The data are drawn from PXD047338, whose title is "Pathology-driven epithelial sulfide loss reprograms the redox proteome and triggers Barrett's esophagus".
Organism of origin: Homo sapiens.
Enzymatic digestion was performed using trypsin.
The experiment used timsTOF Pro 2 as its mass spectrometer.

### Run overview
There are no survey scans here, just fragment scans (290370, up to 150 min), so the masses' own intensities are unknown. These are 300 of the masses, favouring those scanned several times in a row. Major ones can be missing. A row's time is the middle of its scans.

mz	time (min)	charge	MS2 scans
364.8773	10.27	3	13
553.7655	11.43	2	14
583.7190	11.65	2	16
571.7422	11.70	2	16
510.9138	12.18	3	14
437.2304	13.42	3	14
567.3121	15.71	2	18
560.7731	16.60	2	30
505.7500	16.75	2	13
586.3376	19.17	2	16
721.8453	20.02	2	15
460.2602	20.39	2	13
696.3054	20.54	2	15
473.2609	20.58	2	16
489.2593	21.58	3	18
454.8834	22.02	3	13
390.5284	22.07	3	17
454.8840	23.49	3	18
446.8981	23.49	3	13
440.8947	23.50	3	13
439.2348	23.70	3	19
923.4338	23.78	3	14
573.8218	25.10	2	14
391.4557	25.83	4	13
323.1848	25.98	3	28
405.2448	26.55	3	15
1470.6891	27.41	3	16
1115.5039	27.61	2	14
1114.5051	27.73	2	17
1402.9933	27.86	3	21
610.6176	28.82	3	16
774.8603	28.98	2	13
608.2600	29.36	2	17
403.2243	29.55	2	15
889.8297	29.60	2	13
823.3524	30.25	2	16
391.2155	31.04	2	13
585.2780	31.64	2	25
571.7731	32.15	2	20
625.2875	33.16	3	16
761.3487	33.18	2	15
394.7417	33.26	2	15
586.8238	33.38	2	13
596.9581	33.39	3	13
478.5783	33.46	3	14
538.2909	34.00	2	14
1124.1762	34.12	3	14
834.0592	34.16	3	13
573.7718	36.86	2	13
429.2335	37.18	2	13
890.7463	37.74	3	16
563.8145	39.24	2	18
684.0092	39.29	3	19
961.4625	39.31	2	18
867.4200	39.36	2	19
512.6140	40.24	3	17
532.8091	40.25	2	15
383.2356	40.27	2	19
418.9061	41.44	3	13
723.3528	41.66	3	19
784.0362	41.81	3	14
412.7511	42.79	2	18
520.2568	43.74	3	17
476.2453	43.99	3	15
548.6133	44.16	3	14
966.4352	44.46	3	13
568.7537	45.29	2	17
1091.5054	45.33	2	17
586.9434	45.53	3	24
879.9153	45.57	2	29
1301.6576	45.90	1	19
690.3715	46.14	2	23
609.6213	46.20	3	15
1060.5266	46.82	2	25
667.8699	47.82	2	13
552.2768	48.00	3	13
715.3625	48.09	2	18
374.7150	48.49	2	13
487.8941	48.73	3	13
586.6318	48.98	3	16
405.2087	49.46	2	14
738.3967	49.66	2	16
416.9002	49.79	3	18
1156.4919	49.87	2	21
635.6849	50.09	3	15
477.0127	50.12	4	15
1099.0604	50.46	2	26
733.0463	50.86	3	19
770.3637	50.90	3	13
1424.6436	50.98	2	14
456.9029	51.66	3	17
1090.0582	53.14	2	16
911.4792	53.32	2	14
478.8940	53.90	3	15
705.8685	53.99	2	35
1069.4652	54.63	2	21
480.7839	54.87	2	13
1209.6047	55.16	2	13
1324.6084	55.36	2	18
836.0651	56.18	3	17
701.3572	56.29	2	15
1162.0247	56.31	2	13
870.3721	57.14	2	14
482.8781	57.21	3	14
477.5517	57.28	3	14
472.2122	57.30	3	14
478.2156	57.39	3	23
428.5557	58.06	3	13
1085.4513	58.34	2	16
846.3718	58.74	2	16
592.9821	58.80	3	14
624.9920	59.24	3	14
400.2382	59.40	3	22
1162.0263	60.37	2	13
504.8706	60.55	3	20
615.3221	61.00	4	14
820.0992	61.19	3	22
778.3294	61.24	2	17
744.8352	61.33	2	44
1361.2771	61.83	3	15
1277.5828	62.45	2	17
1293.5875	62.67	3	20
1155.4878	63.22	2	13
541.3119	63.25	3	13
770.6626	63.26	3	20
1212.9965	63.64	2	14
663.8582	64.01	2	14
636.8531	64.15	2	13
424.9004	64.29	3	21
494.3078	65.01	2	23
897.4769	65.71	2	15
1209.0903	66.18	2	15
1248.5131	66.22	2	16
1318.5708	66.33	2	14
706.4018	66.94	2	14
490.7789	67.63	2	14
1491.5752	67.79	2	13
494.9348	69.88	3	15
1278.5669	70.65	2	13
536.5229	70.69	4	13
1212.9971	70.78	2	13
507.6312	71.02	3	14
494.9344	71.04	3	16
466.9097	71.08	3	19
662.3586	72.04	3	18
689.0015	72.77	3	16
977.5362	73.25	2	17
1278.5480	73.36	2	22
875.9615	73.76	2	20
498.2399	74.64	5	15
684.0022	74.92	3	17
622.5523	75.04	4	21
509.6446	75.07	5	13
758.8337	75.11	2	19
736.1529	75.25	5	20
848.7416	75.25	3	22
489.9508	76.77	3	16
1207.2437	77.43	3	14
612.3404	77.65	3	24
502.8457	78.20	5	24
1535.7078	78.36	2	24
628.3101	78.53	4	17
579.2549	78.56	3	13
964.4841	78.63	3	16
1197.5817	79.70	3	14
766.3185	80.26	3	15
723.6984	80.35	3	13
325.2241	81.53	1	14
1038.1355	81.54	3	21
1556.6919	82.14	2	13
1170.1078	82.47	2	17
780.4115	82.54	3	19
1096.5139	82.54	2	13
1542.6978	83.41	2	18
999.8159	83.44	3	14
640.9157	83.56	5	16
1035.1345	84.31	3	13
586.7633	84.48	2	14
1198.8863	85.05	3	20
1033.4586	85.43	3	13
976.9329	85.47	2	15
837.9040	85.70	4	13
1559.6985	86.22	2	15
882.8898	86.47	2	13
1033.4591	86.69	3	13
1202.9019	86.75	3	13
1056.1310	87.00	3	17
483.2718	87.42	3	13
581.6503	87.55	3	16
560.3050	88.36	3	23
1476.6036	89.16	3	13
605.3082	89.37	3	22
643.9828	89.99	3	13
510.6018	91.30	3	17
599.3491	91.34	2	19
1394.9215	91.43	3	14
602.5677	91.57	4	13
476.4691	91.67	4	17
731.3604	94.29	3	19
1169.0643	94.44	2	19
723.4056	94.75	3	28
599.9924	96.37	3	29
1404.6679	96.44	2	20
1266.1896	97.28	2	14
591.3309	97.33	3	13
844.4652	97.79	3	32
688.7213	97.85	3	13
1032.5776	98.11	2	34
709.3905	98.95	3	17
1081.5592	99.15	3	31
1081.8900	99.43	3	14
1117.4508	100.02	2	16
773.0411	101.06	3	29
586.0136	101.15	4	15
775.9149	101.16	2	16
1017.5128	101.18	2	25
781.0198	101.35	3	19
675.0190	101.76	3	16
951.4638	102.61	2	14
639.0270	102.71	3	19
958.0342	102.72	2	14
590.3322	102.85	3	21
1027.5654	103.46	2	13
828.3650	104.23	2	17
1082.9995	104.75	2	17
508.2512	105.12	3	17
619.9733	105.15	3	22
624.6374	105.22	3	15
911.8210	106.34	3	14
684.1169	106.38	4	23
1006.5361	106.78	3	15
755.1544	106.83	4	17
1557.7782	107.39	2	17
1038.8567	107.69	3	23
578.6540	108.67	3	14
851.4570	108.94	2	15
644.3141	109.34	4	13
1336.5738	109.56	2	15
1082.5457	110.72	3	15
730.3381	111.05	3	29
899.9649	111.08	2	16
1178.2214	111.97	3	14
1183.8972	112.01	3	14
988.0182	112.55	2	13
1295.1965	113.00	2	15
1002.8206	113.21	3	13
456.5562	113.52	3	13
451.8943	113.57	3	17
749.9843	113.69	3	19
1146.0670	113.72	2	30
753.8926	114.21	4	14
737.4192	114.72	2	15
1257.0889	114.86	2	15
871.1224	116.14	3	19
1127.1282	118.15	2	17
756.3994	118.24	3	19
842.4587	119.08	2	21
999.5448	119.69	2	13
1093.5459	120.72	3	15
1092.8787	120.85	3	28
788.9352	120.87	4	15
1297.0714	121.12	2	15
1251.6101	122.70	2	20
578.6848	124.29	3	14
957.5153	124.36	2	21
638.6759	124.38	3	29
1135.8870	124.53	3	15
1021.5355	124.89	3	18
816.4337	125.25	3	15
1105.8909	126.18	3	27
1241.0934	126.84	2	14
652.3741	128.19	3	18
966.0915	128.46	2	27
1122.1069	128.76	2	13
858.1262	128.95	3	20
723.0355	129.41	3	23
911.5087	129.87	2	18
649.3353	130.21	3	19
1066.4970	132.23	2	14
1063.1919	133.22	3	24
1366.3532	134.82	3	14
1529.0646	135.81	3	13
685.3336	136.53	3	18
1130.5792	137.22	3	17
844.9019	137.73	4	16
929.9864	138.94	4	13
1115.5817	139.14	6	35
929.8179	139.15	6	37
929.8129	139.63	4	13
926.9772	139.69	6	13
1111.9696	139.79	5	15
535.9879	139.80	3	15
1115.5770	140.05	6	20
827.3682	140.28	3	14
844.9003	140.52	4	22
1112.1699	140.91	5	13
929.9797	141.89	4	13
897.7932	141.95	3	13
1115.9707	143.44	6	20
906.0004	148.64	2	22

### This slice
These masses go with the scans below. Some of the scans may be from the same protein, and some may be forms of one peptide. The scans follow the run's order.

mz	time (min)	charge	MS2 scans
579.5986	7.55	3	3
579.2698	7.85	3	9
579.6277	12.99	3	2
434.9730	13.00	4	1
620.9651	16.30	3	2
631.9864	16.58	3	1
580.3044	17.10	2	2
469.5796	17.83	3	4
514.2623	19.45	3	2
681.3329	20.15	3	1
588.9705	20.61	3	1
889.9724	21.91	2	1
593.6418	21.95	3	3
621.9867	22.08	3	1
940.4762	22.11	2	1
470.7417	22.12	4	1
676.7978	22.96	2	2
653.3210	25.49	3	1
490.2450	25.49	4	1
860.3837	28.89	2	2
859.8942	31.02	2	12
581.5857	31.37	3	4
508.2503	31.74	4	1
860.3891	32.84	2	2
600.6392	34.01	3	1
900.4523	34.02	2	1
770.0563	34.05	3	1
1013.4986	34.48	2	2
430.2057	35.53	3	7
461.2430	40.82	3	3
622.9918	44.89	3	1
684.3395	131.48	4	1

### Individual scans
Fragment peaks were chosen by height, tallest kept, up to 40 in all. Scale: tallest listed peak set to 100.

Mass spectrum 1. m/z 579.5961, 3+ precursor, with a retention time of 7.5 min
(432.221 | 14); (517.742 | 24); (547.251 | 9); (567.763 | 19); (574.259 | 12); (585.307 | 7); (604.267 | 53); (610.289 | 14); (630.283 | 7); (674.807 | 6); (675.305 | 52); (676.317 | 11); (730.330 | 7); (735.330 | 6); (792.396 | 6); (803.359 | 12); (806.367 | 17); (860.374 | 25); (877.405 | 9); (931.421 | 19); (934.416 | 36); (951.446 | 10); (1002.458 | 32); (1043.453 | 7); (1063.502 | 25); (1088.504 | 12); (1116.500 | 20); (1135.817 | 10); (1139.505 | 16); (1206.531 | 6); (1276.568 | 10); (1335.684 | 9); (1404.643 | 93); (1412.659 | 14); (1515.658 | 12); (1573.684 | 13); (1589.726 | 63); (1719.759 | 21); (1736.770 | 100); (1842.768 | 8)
Peak annotations:
432.221 → y4
547.251 → y5
604.267 → y6
630.283 → y13-NH3++
675.305 → y7
735.330 → b7
803.359 → y8
806.367 → b8
860.374 → y9
877.405 → b9
931.421 → y10
934.416 → b10
1002.458 → y11
1116.500 → b12-NH3
1139.505 → y12
1276.568 → y13
1404.643 → y15
1515.658 → y16-NH3
1589.726 → y17
1736.770 → prec
Best candidate: FGQGAHHAAGQAGN(deam)EAGR
Match probability: 98%

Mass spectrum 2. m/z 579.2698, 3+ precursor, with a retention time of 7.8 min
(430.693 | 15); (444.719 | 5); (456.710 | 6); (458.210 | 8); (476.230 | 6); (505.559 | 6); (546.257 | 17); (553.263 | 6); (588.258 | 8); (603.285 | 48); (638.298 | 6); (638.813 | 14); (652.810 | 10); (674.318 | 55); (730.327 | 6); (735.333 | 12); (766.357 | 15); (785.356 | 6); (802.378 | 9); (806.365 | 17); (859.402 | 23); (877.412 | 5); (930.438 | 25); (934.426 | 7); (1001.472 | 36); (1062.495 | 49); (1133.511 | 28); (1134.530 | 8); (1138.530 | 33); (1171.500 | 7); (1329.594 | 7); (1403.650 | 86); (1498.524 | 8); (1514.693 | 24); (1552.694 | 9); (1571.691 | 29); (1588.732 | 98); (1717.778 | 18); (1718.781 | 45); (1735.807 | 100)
Compared with scan 1, this peptide measures about 0.98 Da lighter. Recurring here: scan 1's b7, b8, b9 and b10. Shifted by that mass: scan 1's y6 to 603.285, y7 to 674.318, y8 to 802.378, y9 to 859.402, y10 to 930.438.
Peak annotations:
430.693 → b9-NH3++
456.710 → y10-H2O++
546.257 → y5
603.285 → y6
638.298 → y13++
674.318 → y7
735.333 → b7
766.357 → y16++
785.356 → y8-NH3
802.378 → y8
806.365 → b8
859.402 → y9
877.412 → b9
930.438 → y10
934.426 → b10
1001.472 → y11
1062.495 → b11
1133.511 → b12
1138.530 → y12
1329.594 → y14-NH3
1403.650 → y15
1514.693 → y16-NH3
1571.691 → y17-NH3
1588.732 → y17
1735.807 → prec
Best candidate: FGQGAHHAAGQAGNEAGR
Match probability: 99%

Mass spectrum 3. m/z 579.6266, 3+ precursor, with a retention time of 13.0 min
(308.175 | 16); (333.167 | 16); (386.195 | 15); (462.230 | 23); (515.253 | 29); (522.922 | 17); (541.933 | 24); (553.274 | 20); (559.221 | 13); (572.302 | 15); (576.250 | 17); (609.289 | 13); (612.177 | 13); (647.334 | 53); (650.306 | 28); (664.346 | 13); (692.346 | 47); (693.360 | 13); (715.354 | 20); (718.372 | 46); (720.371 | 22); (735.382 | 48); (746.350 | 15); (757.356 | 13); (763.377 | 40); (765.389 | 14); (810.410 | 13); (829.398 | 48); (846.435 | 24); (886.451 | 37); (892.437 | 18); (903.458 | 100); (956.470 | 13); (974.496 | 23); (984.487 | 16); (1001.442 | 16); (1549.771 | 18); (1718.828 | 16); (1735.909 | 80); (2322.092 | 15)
Peak annotations:
308.175 → b3
522.922 → y16+++
541.933 → y17+++
572.302 → y5-H2O
647.334 → y6
692.346 → b7
715.354 → y15++
718.372 → y7
746.350 → b8-NH3
763.377 → b8
829.398 → y8-NH3
846.435 → y8
903.458 → y9
956.470 → y10-H2O
974.496 → y10
Best candidate: LGHGVNNAAGQAGKEADK
Match probability: 90%

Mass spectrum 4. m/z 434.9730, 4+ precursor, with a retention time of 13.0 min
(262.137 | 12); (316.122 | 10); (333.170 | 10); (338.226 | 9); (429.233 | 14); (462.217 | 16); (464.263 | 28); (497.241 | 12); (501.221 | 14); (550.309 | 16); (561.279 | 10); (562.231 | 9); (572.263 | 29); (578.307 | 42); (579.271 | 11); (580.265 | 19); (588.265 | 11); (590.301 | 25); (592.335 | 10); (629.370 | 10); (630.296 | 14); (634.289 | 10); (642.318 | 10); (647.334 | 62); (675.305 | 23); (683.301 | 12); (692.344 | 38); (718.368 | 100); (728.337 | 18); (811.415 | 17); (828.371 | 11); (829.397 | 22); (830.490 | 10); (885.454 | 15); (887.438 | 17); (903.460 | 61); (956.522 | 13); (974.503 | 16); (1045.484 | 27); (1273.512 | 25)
The same neutral mass as scan 3, at another charge and at about the same time. The peaks in common include that scan's b7, y6, y7, y9 and y10.
Peak annotations:
262.137 → y2
462.217 → y4
464.263 → b5
550.309 → a6
561.279 → b6-NH3
578.307 → b6
647.334 → y6
692.344 → b7
718.368 → y7
829.397 → y8-NH3
885.454 → y9-H2O
903.460 → y9
974.503 → y10
Best candidate: LGHGVNNAAGQAGKEADK
Match probability: 99%

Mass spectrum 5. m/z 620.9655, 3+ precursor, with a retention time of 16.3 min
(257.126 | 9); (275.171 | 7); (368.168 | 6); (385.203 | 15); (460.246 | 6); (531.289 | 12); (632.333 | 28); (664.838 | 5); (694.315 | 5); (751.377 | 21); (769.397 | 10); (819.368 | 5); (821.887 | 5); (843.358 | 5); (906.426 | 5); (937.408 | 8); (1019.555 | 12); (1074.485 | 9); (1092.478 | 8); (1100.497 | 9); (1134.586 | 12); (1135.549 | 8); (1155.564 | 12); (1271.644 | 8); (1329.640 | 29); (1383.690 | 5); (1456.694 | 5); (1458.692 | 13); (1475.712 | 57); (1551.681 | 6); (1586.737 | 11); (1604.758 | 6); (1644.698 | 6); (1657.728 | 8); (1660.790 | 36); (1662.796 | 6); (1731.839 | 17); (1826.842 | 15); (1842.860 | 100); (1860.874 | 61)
Peak annotations:
257.126 → int. AGQ
275.171 → y3
385.203 → y8++
460.246 → y5
531.289 → y6
632.333 → y7
664.838 → y13++
751.377 → y8-H2O
769.397 → y8
821.887 → y16-H2O++
937.408 → b9-H2O
1019.555 → y10
1074.485 → b10-H2O
1092.478 → b10
1134.586 → y11
1271.644 → y12
1458.692 → y14-NH3
1475.712 → y14
1586.737 → b15
1657.728 → b16
1660.790 → y16
1731.839 → y17
1860.874 → prec
Best candidate: EAGQFGHDIHHTAGQAGK
Match probability: 99%

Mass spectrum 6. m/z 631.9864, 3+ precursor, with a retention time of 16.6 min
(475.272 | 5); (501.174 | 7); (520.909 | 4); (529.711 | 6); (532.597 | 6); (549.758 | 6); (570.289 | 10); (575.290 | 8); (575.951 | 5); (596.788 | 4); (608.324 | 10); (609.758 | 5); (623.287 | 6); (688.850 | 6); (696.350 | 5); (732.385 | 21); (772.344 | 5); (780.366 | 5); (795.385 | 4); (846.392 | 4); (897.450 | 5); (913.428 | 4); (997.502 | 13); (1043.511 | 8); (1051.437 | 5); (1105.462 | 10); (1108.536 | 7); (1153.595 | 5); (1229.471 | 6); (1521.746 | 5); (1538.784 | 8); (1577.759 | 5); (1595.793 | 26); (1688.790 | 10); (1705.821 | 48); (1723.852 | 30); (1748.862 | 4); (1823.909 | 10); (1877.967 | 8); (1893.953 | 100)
Peak annotations:
532.597 → y15+++
575.290 → y16+++
623.287 → b6-NH3
696.350 → y13++
732.385 → y7
780.366 → b8-H2O
897.450 → b9
997.502 → y9
1153.595 → y11
1521.746 → y14-NH3
1538.784 → y14
1577.759 → y15-H2O
1595.793 → y15
1705.821 → y16-H2O
1723.852 → y16
1893.953 → prec
Best candidate: AVQGFHTGVHQAGKEAEK
Match probability: 90%

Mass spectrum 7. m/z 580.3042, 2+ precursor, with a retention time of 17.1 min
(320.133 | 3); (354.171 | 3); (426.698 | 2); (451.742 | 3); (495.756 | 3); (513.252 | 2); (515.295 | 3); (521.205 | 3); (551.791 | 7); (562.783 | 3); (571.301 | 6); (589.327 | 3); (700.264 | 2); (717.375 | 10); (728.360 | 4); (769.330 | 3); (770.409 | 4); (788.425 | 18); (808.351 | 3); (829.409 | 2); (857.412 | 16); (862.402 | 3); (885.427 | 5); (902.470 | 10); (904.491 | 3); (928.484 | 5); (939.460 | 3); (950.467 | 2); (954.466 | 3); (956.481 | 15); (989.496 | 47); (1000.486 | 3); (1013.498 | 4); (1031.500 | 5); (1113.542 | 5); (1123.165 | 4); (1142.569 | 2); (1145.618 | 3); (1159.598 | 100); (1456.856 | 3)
Peak annotations:
354.171 → b4-H2O
451.742 → y8++
551.791 → y10++
571.301 → prec-H2O++
717.375 → y6
728.360 → b7
770.409 → y7-H2O
788.425 → y7
829.409 → a8
857.412 → b8
885.427 → y8-NH3
902.470 → y8
928.484 → a9
939.460 → b9-NH3
956.481 → b9
989.496 → y9
1013.498 → b10
1159.598 → prec
Best candidate: GLSNAEREVGK
Match probability: 99%

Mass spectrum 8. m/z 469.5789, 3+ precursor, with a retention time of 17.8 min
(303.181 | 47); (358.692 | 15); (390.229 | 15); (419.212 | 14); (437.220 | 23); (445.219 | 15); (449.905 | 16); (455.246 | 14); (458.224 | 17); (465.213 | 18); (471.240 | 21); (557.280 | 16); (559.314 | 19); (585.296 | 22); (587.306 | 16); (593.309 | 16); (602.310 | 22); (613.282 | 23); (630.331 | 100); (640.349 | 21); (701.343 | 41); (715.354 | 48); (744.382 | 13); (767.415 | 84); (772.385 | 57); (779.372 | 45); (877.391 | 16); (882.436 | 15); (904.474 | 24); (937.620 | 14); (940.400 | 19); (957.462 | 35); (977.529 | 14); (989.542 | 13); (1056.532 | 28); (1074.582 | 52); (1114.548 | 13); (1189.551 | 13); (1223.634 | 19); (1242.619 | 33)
Peak annotations:
559.314 → y6
593.309 → b12-H2O++
602.310 → b12++
630.331 → y13++
767.415 → y8
904.474 → y9
1074.582 → y11
1242.619 → b13-H2O
Best candidate: FGQGIHHAAGQVGK
Match probability: 90%

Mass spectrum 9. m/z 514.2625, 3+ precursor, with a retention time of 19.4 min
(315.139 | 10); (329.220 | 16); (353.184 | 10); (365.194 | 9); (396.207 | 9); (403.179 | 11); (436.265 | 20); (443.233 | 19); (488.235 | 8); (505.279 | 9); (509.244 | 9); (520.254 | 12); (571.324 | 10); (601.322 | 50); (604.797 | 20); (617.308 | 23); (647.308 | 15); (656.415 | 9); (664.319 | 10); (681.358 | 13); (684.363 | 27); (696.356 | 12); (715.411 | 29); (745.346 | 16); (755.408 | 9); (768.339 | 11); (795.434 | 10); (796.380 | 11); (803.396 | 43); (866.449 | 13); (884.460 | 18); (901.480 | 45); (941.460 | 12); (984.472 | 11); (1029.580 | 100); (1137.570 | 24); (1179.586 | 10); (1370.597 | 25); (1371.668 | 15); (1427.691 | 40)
Peak annotations:
365.194 → b4
601.322 → b6
604.797 → b12++
617.308 → y11++
647.308 → y5
803.396 → y7
1137.570 → b11
1427.691 → y13
Best candidate: LGHGVHHGVNEAWK
Match probability: 99%

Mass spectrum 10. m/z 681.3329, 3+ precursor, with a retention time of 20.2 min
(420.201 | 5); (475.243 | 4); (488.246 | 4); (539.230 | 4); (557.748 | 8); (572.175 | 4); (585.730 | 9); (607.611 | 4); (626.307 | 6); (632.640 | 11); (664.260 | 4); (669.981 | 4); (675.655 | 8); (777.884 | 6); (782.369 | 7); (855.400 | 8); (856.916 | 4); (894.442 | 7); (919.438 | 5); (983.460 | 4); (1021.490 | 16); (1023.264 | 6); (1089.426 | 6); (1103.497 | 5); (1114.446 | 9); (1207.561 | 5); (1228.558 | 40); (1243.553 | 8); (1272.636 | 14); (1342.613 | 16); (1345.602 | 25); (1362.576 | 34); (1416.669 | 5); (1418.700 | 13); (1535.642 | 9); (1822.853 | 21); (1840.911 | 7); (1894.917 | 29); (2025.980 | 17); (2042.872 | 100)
Peak annotations:
626.307 → b6
675.655 → prec-NH3+++
855.400 → y15++
919.438 → y16++
1021.490 → prec++
1416.669 → y12
1894.917 → y17
Best candidate: FGQGVHHGLSEGW(ox)KETEK
Match probability: 25%
Alternatives: FGQGVHH(ox)GLSEGWKETEK (confidence 5%)
These differ only in where the modification sits.

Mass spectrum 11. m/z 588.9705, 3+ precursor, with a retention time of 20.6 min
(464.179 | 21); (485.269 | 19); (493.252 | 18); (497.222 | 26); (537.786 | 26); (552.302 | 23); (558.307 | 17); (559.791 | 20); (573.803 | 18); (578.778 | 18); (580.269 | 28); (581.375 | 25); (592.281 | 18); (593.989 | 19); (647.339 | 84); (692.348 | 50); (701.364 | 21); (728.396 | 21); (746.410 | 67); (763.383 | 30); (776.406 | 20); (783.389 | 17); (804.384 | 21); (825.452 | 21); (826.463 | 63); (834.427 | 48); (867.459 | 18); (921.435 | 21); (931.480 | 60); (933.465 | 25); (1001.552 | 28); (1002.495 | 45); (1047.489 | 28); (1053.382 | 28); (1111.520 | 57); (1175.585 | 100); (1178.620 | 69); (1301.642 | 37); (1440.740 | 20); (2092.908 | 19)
Peak annotations:
493.252 → y10-NH3++
559.791 → b12++
647.339 → y6
692.348 → b7
728.396 → y7-H2O
746.410 → y7
763.383 → b8
834.427 → b9
931.480 → y9
1002.495 → b11-NH3
1175.585 → b13
1301.642 → y13
Best candidate: LGHGVNNAAGQVGKEADK
Match probability: 90%

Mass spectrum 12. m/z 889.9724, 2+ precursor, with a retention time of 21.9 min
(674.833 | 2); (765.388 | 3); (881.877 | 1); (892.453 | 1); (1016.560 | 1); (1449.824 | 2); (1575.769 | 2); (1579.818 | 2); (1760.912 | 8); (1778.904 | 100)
Peak annotations:
674.833 → b14++
765.388 → b7
1575.769 → b16
1778.904 → prec
Best candidate: EAEKLGHGVNNAAGQVGK
Match probability: 60%

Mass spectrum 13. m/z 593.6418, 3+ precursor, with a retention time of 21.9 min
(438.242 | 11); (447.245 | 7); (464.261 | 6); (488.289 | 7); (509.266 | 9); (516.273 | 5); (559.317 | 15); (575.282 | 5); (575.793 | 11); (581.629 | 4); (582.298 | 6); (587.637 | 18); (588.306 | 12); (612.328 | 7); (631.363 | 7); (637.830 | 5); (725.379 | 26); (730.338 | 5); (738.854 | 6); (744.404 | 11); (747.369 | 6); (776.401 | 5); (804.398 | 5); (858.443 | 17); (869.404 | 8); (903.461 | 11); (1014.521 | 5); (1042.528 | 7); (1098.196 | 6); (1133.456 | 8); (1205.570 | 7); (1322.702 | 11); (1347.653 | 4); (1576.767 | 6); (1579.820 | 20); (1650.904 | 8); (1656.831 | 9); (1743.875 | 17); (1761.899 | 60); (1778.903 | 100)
Peak annotations:
488.289 → y5
509.266 → b10-H2O++
559.317 → y6
575.282 → b11++
587.637 → prec-H2O+++
730.338 → b15-NH3++
738.854 → b15++
744.404 → y8
747.369 → b7-H2O
804.398 → b8-H2O
858.443 → y9
903.461 → b9-H2O
1014.521 → y11
1778.903 → prec
Best candidate: EAEKLGHGVNNAAGQVGK
Match probability: 90%

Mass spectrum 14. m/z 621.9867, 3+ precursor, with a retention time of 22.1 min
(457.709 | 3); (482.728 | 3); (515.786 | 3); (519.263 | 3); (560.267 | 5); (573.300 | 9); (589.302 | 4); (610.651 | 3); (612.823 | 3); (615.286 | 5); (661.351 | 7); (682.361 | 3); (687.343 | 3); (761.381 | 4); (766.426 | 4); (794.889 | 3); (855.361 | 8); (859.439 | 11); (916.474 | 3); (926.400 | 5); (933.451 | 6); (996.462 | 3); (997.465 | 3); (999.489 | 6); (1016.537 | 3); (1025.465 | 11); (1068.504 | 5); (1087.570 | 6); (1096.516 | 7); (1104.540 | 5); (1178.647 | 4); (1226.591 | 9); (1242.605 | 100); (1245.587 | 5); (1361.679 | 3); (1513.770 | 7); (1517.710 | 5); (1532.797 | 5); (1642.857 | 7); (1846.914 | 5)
Peak annotations:
612.823 → y12++
661.351 → y6
794.889 → b16++
859.439 → b17++
1016.537 → y10
1087.570 → y11
1104.540 → b11
1242.605 → b13-H2O
1361.679 → y13
1513.770 → y15-H2O
1642.857 → y16-NH3
Best candidate: FGQGIHHAAGQVGKEAEK
Match probability: 90%

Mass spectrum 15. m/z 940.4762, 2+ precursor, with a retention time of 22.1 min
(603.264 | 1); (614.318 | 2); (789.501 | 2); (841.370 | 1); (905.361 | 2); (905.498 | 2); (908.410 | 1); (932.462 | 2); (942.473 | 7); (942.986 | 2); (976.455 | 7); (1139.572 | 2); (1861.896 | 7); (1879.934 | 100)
Peak annotations:
614.318 → b6
1879.934 → prec
Best candidate: EADKAVQGFHTGVHQAGK
Match probability: 60%

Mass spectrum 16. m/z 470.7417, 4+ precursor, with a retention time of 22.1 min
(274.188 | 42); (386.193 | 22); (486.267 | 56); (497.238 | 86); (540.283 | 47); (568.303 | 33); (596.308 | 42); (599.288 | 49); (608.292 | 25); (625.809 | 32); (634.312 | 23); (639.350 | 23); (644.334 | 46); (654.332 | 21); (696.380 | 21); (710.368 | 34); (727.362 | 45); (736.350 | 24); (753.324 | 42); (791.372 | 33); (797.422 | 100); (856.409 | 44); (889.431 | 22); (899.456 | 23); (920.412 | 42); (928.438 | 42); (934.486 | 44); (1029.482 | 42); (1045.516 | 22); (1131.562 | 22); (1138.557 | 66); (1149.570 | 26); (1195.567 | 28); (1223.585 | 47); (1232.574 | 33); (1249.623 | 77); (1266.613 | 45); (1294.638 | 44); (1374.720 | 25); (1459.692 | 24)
Peak annotations:
386.193 → y4-NH3
497.238 → b5-H2O
540.283 → y5
596.308 → b6-H2O
639.350 → y6
696.380 → y7
710.368 → y14-NH3++
797.422 → y8
928.438 → b9-H2O
934.486 → y9
1138.557 → y11
1223.585 → b12-H2O
1249.623 → y12-NH3
1266.613 → y12
1459.692 → b14-H2O
Best candidate: EADKAVQGFHTGVHQAGK
Match probability: 90%

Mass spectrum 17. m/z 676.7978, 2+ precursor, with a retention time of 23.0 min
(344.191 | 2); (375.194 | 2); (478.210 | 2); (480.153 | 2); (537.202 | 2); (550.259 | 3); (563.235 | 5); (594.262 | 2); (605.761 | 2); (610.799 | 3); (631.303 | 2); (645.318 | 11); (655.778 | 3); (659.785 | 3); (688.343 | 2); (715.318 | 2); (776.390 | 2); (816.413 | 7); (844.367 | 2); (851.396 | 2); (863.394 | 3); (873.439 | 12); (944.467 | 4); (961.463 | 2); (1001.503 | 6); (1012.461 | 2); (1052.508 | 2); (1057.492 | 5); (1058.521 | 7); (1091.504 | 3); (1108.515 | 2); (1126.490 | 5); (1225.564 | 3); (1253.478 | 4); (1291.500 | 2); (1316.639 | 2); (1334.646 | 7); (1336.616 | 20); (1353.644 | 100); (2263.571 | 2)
Peak annotations:
375.194 → y3
480.153 → b5
594.262 → y13-H2O++
645.318 → y6-NH3
816.413 → y8
873.439 → y9
944.467 → y10
1001.503 → y11
1058.521 → y12
Best candidate: M(ox)M(ox)GGAGPGSSLEAR
Match probability: 90%

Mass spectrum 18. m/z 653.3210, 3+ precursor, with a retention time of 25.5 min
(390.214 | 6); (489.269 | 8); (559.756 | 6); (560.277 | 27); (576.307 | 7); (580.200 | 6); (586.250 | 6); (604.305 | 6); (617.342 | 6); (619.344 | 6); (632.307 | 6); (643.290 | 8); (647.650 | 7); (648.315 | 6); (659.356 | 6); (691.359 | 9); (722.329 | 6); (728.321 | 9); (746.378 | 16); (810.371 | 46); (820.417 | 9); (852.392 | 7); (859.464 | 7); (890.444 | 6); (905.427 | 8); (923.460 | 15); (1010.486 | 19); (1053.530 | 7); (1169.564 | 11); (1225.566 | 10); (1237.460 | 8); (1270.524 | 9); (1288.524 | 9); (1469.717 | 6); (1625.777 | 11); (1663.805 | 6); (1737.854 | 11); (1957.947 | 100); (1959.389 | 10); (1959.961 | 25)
Peak annotations:
647.650 → prec-NH3+++
691.359 → y6
820.417 → y7-H2O
905.427 → b9
1053.530 → y9
1469.717 → y13
1625.777 → y15
1957.947 → prec
Best candidate: FGQGVHHAASQFGKETEK
Match probability: 60%

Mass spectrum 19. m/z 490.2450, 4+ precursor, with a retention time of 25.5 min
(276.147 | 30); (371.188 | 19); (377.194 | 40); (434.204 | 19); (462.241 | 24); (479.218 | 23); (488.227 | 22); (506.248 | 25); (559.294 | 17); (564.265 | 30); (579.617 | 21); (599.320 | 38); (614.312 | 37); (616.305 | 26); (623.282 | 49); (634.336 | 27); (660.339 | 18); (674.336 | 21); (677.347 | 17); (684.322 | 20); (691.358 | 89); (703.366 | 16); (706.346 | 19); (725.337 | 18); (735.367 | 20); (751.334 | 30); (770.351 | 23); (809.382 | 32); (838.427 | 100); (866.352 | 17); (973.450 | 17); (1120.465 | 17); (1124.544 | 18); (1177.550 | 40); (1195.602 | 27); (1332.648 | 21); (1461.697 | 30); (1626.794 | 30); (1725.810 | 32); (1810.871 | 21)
Peak annotations:
434.204 → int. ASQF
488.227 → y4-H2O
506.248 → y4
634.336 → y5
674.336 → y6-NH3
691.358 → y6
735.367 → y13++
838.427 → y7
1124.544 → y10
1195.602 → y11
1332.648 → y12
1810.871 → y17
Best candidate: FGQGVHHAASQFGKETEK
Match probability: 99%

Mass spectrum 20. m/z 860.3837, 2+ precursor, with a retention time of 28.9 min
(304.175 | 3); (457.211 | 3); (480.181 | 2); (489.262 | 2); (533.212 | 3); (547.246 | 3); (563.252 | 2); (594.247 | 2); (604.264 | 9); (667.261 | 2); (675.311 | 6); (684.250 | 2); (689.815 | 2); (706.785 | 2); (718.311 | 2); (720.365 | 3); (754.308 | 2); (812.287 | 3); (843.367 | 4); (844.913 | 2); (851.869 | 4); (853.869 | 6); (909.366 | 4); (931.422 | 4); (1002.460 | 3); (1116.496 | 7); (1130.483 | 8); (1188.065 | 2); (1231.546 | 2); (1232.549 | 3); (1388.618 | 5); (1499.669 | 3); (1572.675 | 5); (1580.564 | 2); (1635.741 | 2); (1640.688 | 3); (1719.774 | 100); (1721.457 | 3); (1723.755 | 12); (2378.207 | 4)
Peak annotations:
457.211 → y10-H2O++
547.246 → y5
604.264 → b6
675.311 → y7
718.311 → b7
843.367 → b9-NH3
851.869 → prec-NH3++
931.422 → y10
1002.460 → y11
1116.496 → b12
1231.546 → y13
1232.549 → y13 isotope
1572.675 → y17
1719.774 → prec
Best candidate: FGQGVDNAAGQAGN(deam)EAGR
Match probability: 80%

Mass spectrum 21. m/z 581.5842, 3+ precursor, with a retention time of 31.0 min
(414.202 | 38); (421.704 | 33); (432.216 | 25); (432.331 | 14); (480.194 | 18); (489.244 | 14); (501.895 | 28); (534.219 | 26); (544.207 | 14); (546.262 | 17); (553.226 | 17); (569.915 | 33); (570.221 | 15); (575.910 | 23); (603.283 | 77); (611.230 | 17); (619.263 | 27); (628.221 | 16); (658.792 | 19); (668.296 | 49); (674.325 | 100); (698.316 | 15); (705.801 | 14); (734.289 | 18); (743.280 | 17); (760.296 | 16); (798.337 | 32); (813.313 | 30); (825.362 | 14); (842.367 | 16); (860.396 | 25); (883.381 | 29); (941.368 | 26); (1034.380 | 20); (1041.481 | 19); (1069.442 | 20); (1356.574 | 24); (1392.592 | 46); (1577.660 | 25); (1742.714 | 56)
Peak annotations:
414.202 → y4-H2O
432.216 → y4
489.244 → b5
546.262 → y5
575.910 → prec-NH3+++
603.283 → y6
628.221 → b6
674.325 → y7
705.801 → y15++
798.337 → y17++
813.313 → b8
842.367 → y9-NH3
941.368 → b10
1069.442 → b11
1392.592 → y15-H2O
1577.660 → y17-H2O
Best candidate: FGQGVDNAAGQAGNEAGR plus an aluminium ion in place of three protons (+23.958 Da), site not determined
Match probability: 90%

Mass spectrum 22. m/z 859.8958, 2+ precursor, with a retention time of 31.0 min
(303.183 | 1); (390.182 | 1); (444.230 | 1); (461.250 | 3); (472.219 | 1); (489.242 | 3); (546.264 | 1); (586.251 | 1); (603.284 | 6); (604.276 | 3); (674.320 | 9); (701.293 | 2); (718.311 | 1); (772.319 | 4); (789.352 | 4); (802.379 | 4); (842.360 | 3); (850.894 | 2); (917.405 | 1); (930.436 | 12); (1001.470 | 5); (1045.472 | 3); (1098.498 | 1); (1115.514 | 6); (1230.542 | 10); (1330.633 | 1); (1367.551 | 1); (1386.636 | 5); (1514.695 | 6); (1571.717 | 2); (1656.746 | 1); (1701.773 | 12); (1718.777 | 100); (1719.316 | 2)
Relative to scan 21, this peptide measures about 23.95 Da lighter. The peaks in common include that scan's b5, y5, y6 and y7. Moved by the same mass: scan 21's b6 to 604.276, b8 to 789.352, b10 to 917.405, b11 to 1045.472.
Peak annotations:
303.183 → y3
390.182 → b4
461.250 → a5
472.219 → b5-NH3
489.242 → b5
546.264 → y5
603.284 → y6
604.276 → b6
674.320 → y7
701.293 → b7-NH3
718.311 → b7
772.319 → b8-NH3
789.352 → b8
802.379 → y8
850.894 → prec-H2O++
917.405 → b10
930.436 → y10
1001.470 → y11
1045.472 → b11
1098.498 → b12-H2O
1115.514 → y12
1230.542 → y13
1386.636 → y15
1514.695 → y16
1571.717 → y17
1718.777 → prec
Best candidate: FGQGVDNAAGQAGNEAGR
Match probability: 99%

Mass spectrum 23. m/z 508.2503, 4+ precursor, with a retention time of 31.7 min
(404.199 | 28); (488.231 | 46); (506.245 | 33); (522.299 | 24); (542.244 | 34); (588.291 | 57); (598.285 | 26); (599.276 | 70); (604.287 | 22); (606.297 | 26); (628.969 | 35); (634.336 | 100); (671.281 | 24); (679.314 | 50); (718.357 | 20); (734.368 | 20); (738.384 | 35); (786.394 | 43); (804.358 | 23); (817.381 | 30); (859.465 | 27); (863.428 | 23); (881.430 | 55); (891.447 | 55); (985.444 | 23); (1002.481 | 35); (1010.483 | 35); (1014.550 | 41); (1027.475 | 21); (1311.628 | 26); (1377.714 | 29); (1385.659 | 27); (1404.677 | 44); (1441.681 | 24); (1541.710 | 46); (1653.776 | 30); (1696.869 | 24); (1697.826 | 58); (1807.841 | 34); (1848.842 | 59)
Peak annotations:
404.199 → y10+++
488.231 → y4-H2O
506.245 → y4
634.336 → y5
863.428 → y7-H2O
881.430 → y7
1002.481 → b10-H2O
1010.483 → y8
1404.677 → y12
1541.710 → y13
1653.776 → b15
1697.826 → y15
1807.841 → y16-H2O
Best candidate: FGQGVHHGLSEGW(kyn)KETEK
Match probability: 90%

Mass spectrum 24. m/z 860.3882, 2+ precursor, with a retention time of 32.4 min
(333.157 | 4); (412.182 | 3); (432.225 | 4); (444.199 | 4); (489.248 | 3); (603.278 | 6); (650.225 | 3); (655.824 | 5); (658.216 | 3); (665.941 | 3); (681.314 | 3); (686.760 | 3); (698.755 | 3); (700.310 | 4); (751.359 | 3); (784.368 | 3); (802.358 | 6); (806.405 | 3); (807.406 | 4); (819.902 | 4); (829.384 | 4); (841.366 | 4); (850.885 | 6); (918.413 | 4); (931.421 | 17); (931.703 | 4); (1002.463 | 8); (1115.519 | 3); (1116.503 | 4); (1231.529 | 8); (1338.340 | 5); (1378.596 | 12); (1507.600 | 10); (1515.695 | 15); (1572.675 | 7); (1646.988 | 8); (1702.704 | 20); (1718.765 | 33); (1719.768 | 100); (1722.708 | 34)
Against scan 22, this peptide measures about 0.98 Da heavier. Recurring here: scan 22's b5 and y6. Moved by the same mass: scan 22's y10 to 931.421, y11 to 1002.463, y12 to 1116.503, y13 to 1231.529, y16 to 1515.695.
Peak annotations:
333.157 → b3
432.225 → y4
489.248 → b5
603.278 → y6
700.310 → b7-H2O
931.421 → y10
1002.463 → y11
1116.503 → y12
1231.529 → y13
1515.695 → y16
1572.675 → y17
1719.768 → prec
Best candidate: FGQGVDNAAGQ(deam)AGNEAGR
Match probability: 70%
Alternatives: FGQGVDNAAGQAGN(deam)EAGR (confidence 15%)
These differ only in where the modification sits.

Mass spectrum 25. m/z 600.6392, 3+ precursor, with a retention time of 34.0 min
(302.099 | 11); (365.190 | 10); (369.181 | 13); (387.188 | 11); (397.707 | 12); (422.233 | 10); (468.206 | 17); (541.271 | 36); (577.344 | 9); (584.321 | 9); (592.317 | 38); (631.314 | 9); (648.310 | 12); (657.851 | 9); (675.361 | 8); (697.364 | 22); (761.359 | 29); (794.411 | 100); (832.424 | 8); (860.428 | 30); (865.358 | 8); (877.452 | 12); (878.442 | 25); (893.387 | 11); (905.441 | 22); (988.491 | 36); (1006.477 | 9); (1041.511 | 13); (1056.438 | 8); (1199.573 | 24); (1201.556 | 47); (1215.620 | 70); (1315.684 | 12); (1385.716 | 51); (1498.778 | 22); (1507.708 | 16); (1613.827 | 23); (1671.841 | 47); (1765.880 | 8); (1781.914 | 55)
Peak annotations:
302.099 → b3
365.190 → int. AVHG
387.188 → y4-NH3
397.707 → y8++
468.206 → b5-H2O
541.271 → y5
657.851 → y13++
697.364 → y7
761.359 → b8-H2O
794.411 → y8
860.428 → b9-H2O
878.442 → b9
905.441 → y9-NH3
988.491 → b10-H2O
1006.477 → b10
1215.620 → y12
1385.716 → y14
1507.708 → b15-H2O
1613.827 → y16
Best candidate: EGDIAVHGVQPGVHEAGK
Match probability: 99%

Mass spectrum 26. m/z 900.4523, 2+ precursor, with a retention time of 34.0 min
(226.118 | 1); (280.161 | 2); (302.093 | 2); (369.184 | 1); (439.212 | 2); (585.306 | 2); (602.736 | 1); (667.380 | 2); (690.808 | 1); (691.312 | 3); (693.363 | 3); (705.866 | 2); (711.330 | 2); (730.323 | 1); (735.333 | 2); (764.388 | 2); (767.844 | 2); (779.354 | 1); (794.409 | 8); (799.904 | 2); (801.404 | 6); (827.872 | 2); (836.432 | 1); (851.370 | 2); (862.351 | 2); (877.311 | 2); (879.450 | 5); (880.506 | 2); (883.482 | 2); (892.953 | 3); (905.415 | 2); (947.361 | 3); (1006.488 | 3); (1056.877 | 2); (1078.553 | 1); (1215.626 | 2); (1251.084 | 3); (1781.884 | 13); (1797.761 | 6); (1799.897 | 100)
Same neutral mass as scan 25, in a different charge state and at about the same time. The peaks in common include that scan's b3, b10, y8 and y12.
Peak annotations:
302.093 → b3
693.363 → y14++
779.354 → b8
794.409 → y8
1006.488 → b10
1078.553 → y11
1215.626 → y12
1799.897 → prec
Best candidate: EGDIAVHGVQPGVHEAGK
Match probability: 90%

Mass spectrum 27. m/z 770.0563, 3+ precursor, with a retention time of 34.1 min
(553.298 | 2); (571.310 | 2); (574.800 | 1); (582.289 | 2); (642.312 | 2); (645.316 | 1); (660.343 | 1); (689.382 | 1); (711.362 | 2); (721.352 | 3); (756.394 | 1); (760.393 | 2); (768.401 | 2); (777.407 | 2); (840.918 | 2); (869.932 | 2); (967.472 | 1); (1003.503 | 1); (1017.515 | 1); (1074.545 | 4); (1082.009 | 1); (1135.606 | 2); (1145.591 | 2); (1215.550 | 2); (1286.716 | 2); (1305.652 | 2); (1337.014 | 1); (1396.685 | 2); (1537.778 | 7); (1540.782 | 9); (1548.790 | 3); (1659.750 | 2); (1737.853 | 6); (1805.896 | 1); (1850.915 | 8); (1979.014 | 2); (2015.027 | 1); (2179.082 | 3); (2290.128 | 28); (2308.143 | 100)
Peak annotations:
553.298 → b5-H2O
571.310 → b5
582.289 → b11++
660.343 → y19+++
689.382 → y6
756.394 → b7
840.918 → y16++
967.472 → b19++
1003.503 → y9
1074.545 → y10
1145.591 → y11
1305.652 → b13
1396.685 → y13
1659.750 → b17-NH3
1737.853 → y17
1850.915 → y18
1979.014 → y19
2015.027 → b20-H2O
2179.082 → y21
2308.143 → prec
Best candidate: EAEKLGQGVNHAADQAGKEVEK
Match probability: 99%

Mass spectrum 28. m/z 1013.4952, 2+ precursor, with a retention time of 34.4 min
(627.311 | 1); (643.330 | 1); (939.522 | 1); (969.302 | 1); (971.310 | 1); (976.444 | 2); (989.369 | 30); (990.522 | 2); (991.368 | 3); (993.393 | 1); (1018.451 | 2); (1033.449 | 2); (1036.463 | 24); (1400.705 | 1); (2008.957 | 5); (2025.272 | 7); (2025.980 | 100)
Peak annotations:
1400.705 → y12
2025.980 → prec
Best candidate: FGQGVHHGLSEGWKETEK
Match probability: 60%

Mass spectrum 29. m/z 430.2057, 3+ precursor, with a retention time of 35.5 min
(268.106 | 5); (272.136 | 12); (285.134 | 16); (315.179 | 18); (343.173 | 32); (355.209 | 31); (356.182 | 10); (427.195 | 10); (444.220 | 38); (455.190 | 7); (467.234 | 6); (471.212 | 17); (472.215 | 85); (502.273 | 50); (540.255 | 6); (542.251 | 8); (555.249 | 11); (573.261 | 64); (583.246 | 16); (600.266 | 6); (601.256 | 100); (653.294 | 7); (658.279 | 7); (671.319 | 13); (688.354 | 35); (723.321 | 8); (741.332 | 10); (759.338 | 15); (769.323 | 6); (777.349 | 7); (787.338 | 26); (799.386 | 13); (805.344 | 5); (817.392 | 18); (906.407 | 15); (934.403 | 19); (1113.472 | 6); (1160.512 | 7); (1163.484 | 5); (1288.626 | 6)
Peak annotations: none made
Best candidate: no reliable match

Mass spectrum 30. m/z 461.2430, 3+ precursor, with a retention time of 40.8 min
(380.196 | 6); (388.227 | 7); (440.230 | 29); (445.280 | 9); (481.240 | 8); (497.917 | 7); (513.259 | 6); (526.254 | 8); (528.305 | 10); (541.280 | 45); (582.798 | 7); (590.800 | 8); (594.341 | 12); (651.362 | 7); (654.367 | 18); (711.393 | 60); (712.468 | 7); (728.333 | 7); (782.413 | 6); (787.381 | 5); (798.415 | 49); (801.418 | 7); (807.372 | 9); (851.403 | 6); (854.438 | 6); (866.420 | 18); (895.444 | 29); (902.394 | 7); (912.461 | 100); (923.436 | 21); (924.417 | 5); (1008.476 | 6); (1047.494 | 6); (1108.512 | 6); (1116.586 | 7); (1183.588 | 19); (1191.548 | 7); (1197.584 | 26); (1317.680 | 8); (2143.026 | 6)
Peak annotations:
440.230 → y4
541.280 → y5
654.367 → y6
711.393 → y7
798.415 → y8
895.444 → y9-NH3
912.461 → y9
1197.584 → y12
Best candidate: ALDGINSGITHAGR
Match probability: 99%

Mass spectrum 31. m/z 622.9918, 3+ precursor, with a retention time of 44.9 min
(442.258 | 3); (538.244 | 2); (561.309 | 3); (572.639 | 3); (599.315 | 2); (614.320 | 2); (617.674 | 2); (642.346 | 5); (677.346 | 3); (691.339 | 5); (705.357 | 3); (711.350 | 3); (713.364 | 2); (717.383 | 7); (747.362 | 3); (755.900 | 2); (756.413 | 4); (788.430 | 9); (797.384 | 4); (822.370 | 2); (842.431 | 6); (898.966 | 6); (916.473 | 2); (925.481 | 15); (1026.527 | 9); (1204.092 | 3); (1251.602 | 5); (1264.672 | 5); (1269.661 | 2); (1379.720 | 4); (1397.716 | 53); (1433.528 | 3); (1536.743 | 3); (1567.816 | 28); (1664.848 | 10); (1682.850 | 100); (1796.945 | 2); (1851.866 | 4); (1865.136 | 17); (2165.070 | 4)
Relative to scan 30, the neutral mass is about 485.25 Da heavier. Moved by the same mass: scan 30's y4 to 925.481 (y8 here), y5 to 1026.527 (y9 here), y9 to 1397.716 (y13 here), y12 to 1682.850 (y16 here).
Peak annotations:
561.309 → y10-H2O++
599.315 → y17+++
642.346 → y12++
717.383 → y6
755.900 → y14++
788.430 → y7
925.481 → y8
1026.527 → y9
1379.720 → y13-H2O
1397.716 → y13
1567.816 → y15
1664.848 → y16-H2O
1682.850 → y16
Best candidate: ALDGINSGITHAGREVEK
Match probability: 99%

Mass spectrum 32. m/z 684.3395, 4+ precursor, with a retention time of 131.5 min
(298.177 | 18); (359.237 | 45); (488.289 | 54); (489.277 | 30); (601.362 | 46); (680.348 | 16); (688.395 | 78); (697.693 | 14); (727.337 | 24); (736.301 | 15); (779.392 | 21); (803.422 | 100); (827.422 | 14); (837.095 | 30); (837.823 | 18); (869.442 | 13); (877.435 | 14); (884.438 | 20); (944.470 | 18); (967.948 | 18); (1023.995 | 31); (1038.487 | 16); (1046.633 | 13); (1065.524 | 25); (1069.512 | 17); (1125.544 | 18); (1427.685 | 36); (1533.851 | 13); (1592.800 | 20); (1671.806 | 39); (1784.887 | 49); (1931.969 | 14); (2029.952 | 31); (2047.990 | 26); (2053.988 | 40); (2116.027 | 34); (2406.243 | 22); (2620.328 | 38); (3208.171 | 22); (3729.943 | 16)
Peak annotations:
359.237 → y3
488.289 → y4
601.362 → y5
688.395 → y6
697.693 → y18+++
803.422 → y7
884.438 → b16-NH3++
1023.995 → b18++
1065.524 → y9
1784.887 → b16
1931.969 → b17
2029.952 → b18-NH3
2116.027 → b19-H2O
2406.243 → y21
Best candidate: LNTAEDAKDVIKEIEDFDSLEALR
Match probability: 90%

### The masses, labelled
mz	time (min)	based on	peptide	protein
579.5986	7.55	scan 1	FGQGAHHAAGQAGN(deam)EAGR	SBSN
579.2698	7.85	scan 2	FGQGAHHAAGQAGNEAGR	SBSN
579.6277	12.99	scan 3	LGHGVNNAAGQAGKEADK	a variant or close relative of SBSN
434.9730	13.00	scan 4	LGHGVNNAAGQAGKEADK	a variant or close relative of SBSN
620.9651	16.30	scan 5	EAGQFGHDIHHTAGQAGK	SBSN
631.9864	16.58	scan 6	AVQGFHTGVHQAGKEAEK	SBSN
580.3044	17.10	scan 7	GLSNAEREVGK	SBSN
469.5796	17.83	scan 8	FGQGIHHAAGQVGK	SBSN
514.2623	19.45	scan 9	LGHGVHHGVNEAWK	SBSN
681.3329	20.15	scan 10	FGQGVHHGLSEGW(ox)KETEK (only a guess)	SBSN, if the peptide is right
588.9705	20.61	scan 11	LGHGVNNAAGQVGKEADK	SBSN
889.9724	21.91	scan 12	EAEKLGHGVNNAAGQVGK (uncertain)	SBSN, if the peptide is right
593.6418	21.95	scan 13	EAEKLGHGVNNAAGQVGK	SBSN
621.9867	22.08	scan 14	FGQGIHHAAGQVGKEAEK	SBSN
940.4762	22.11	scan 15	EADKAVQGFHTGVHQAGK (uncertain)	SBSN, if the peptide is right
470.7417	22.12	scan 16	EADKAVQGFHTGVHQAGK	SBSN
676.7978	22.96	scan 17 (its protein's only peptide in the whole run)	M(ox)M(ox)GGAGPGSSLEAR	WIZ (rests on one peptide)
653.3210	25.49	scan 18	FGQGVHHAASQFGKETEK (uncertain)	SBSN, if the peptide is right
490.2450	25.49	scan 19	FGQGVHHAASQFGKETEK	SBSN
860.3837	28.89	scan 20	FGQGVDNAAGQAGN(deam)EAGR (uncertain)	SBSN, if the peptide is right
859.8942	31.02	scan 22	FGQGVDNAAGQAGNEAGR	SBSN
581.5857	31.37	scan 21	FGQGVDNAAGQAGNEAGR plus an aluminium ion in place of three protons (+23.958 Da), site not determined	SBSN
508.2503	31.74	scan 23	FGQGVHHGLSEGW(kyn)KETEK	SBSN
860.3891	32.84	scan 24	FGQGVDNAAGQ(deam)AGNEAGR (site uncertain)	SBSN
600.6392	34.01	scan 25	EGDIAVHGVQPGVHEAGK	SBSN
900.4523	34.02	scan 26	EGDIAVHGVQPGVHEAGK	SBSN
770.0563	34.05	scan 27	EAEKLGQGVNHAADQAGKEVEK	SBSN
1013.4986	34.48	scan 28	FGQGVHHGLSEGWKETEK (uncertain)	SBSN, if the peptide is right
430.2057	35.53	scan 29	not assigned	-
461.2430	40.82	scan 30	ALDGINSGITHAGR	SBSN
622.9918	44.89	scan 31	ALDGINSGITHAGREVEK	SBSN
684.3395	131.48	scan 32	LNTAEDAKDVIKEIEDFDSLEALR	RANGAP1

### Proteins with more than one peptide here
- Scans 1, 2, 3, 4, 5, 6, 7, 8, 9, 11, 13, 14, 16, 19, 21, 22, 23, 24, 25, 26, 27, 30 and 31: 18 peptides of Suprabasin (SBSN, Q6UWP8) or of its close relatives. Scans 10, 12, 15, 18, 20 and 28 may belong here too.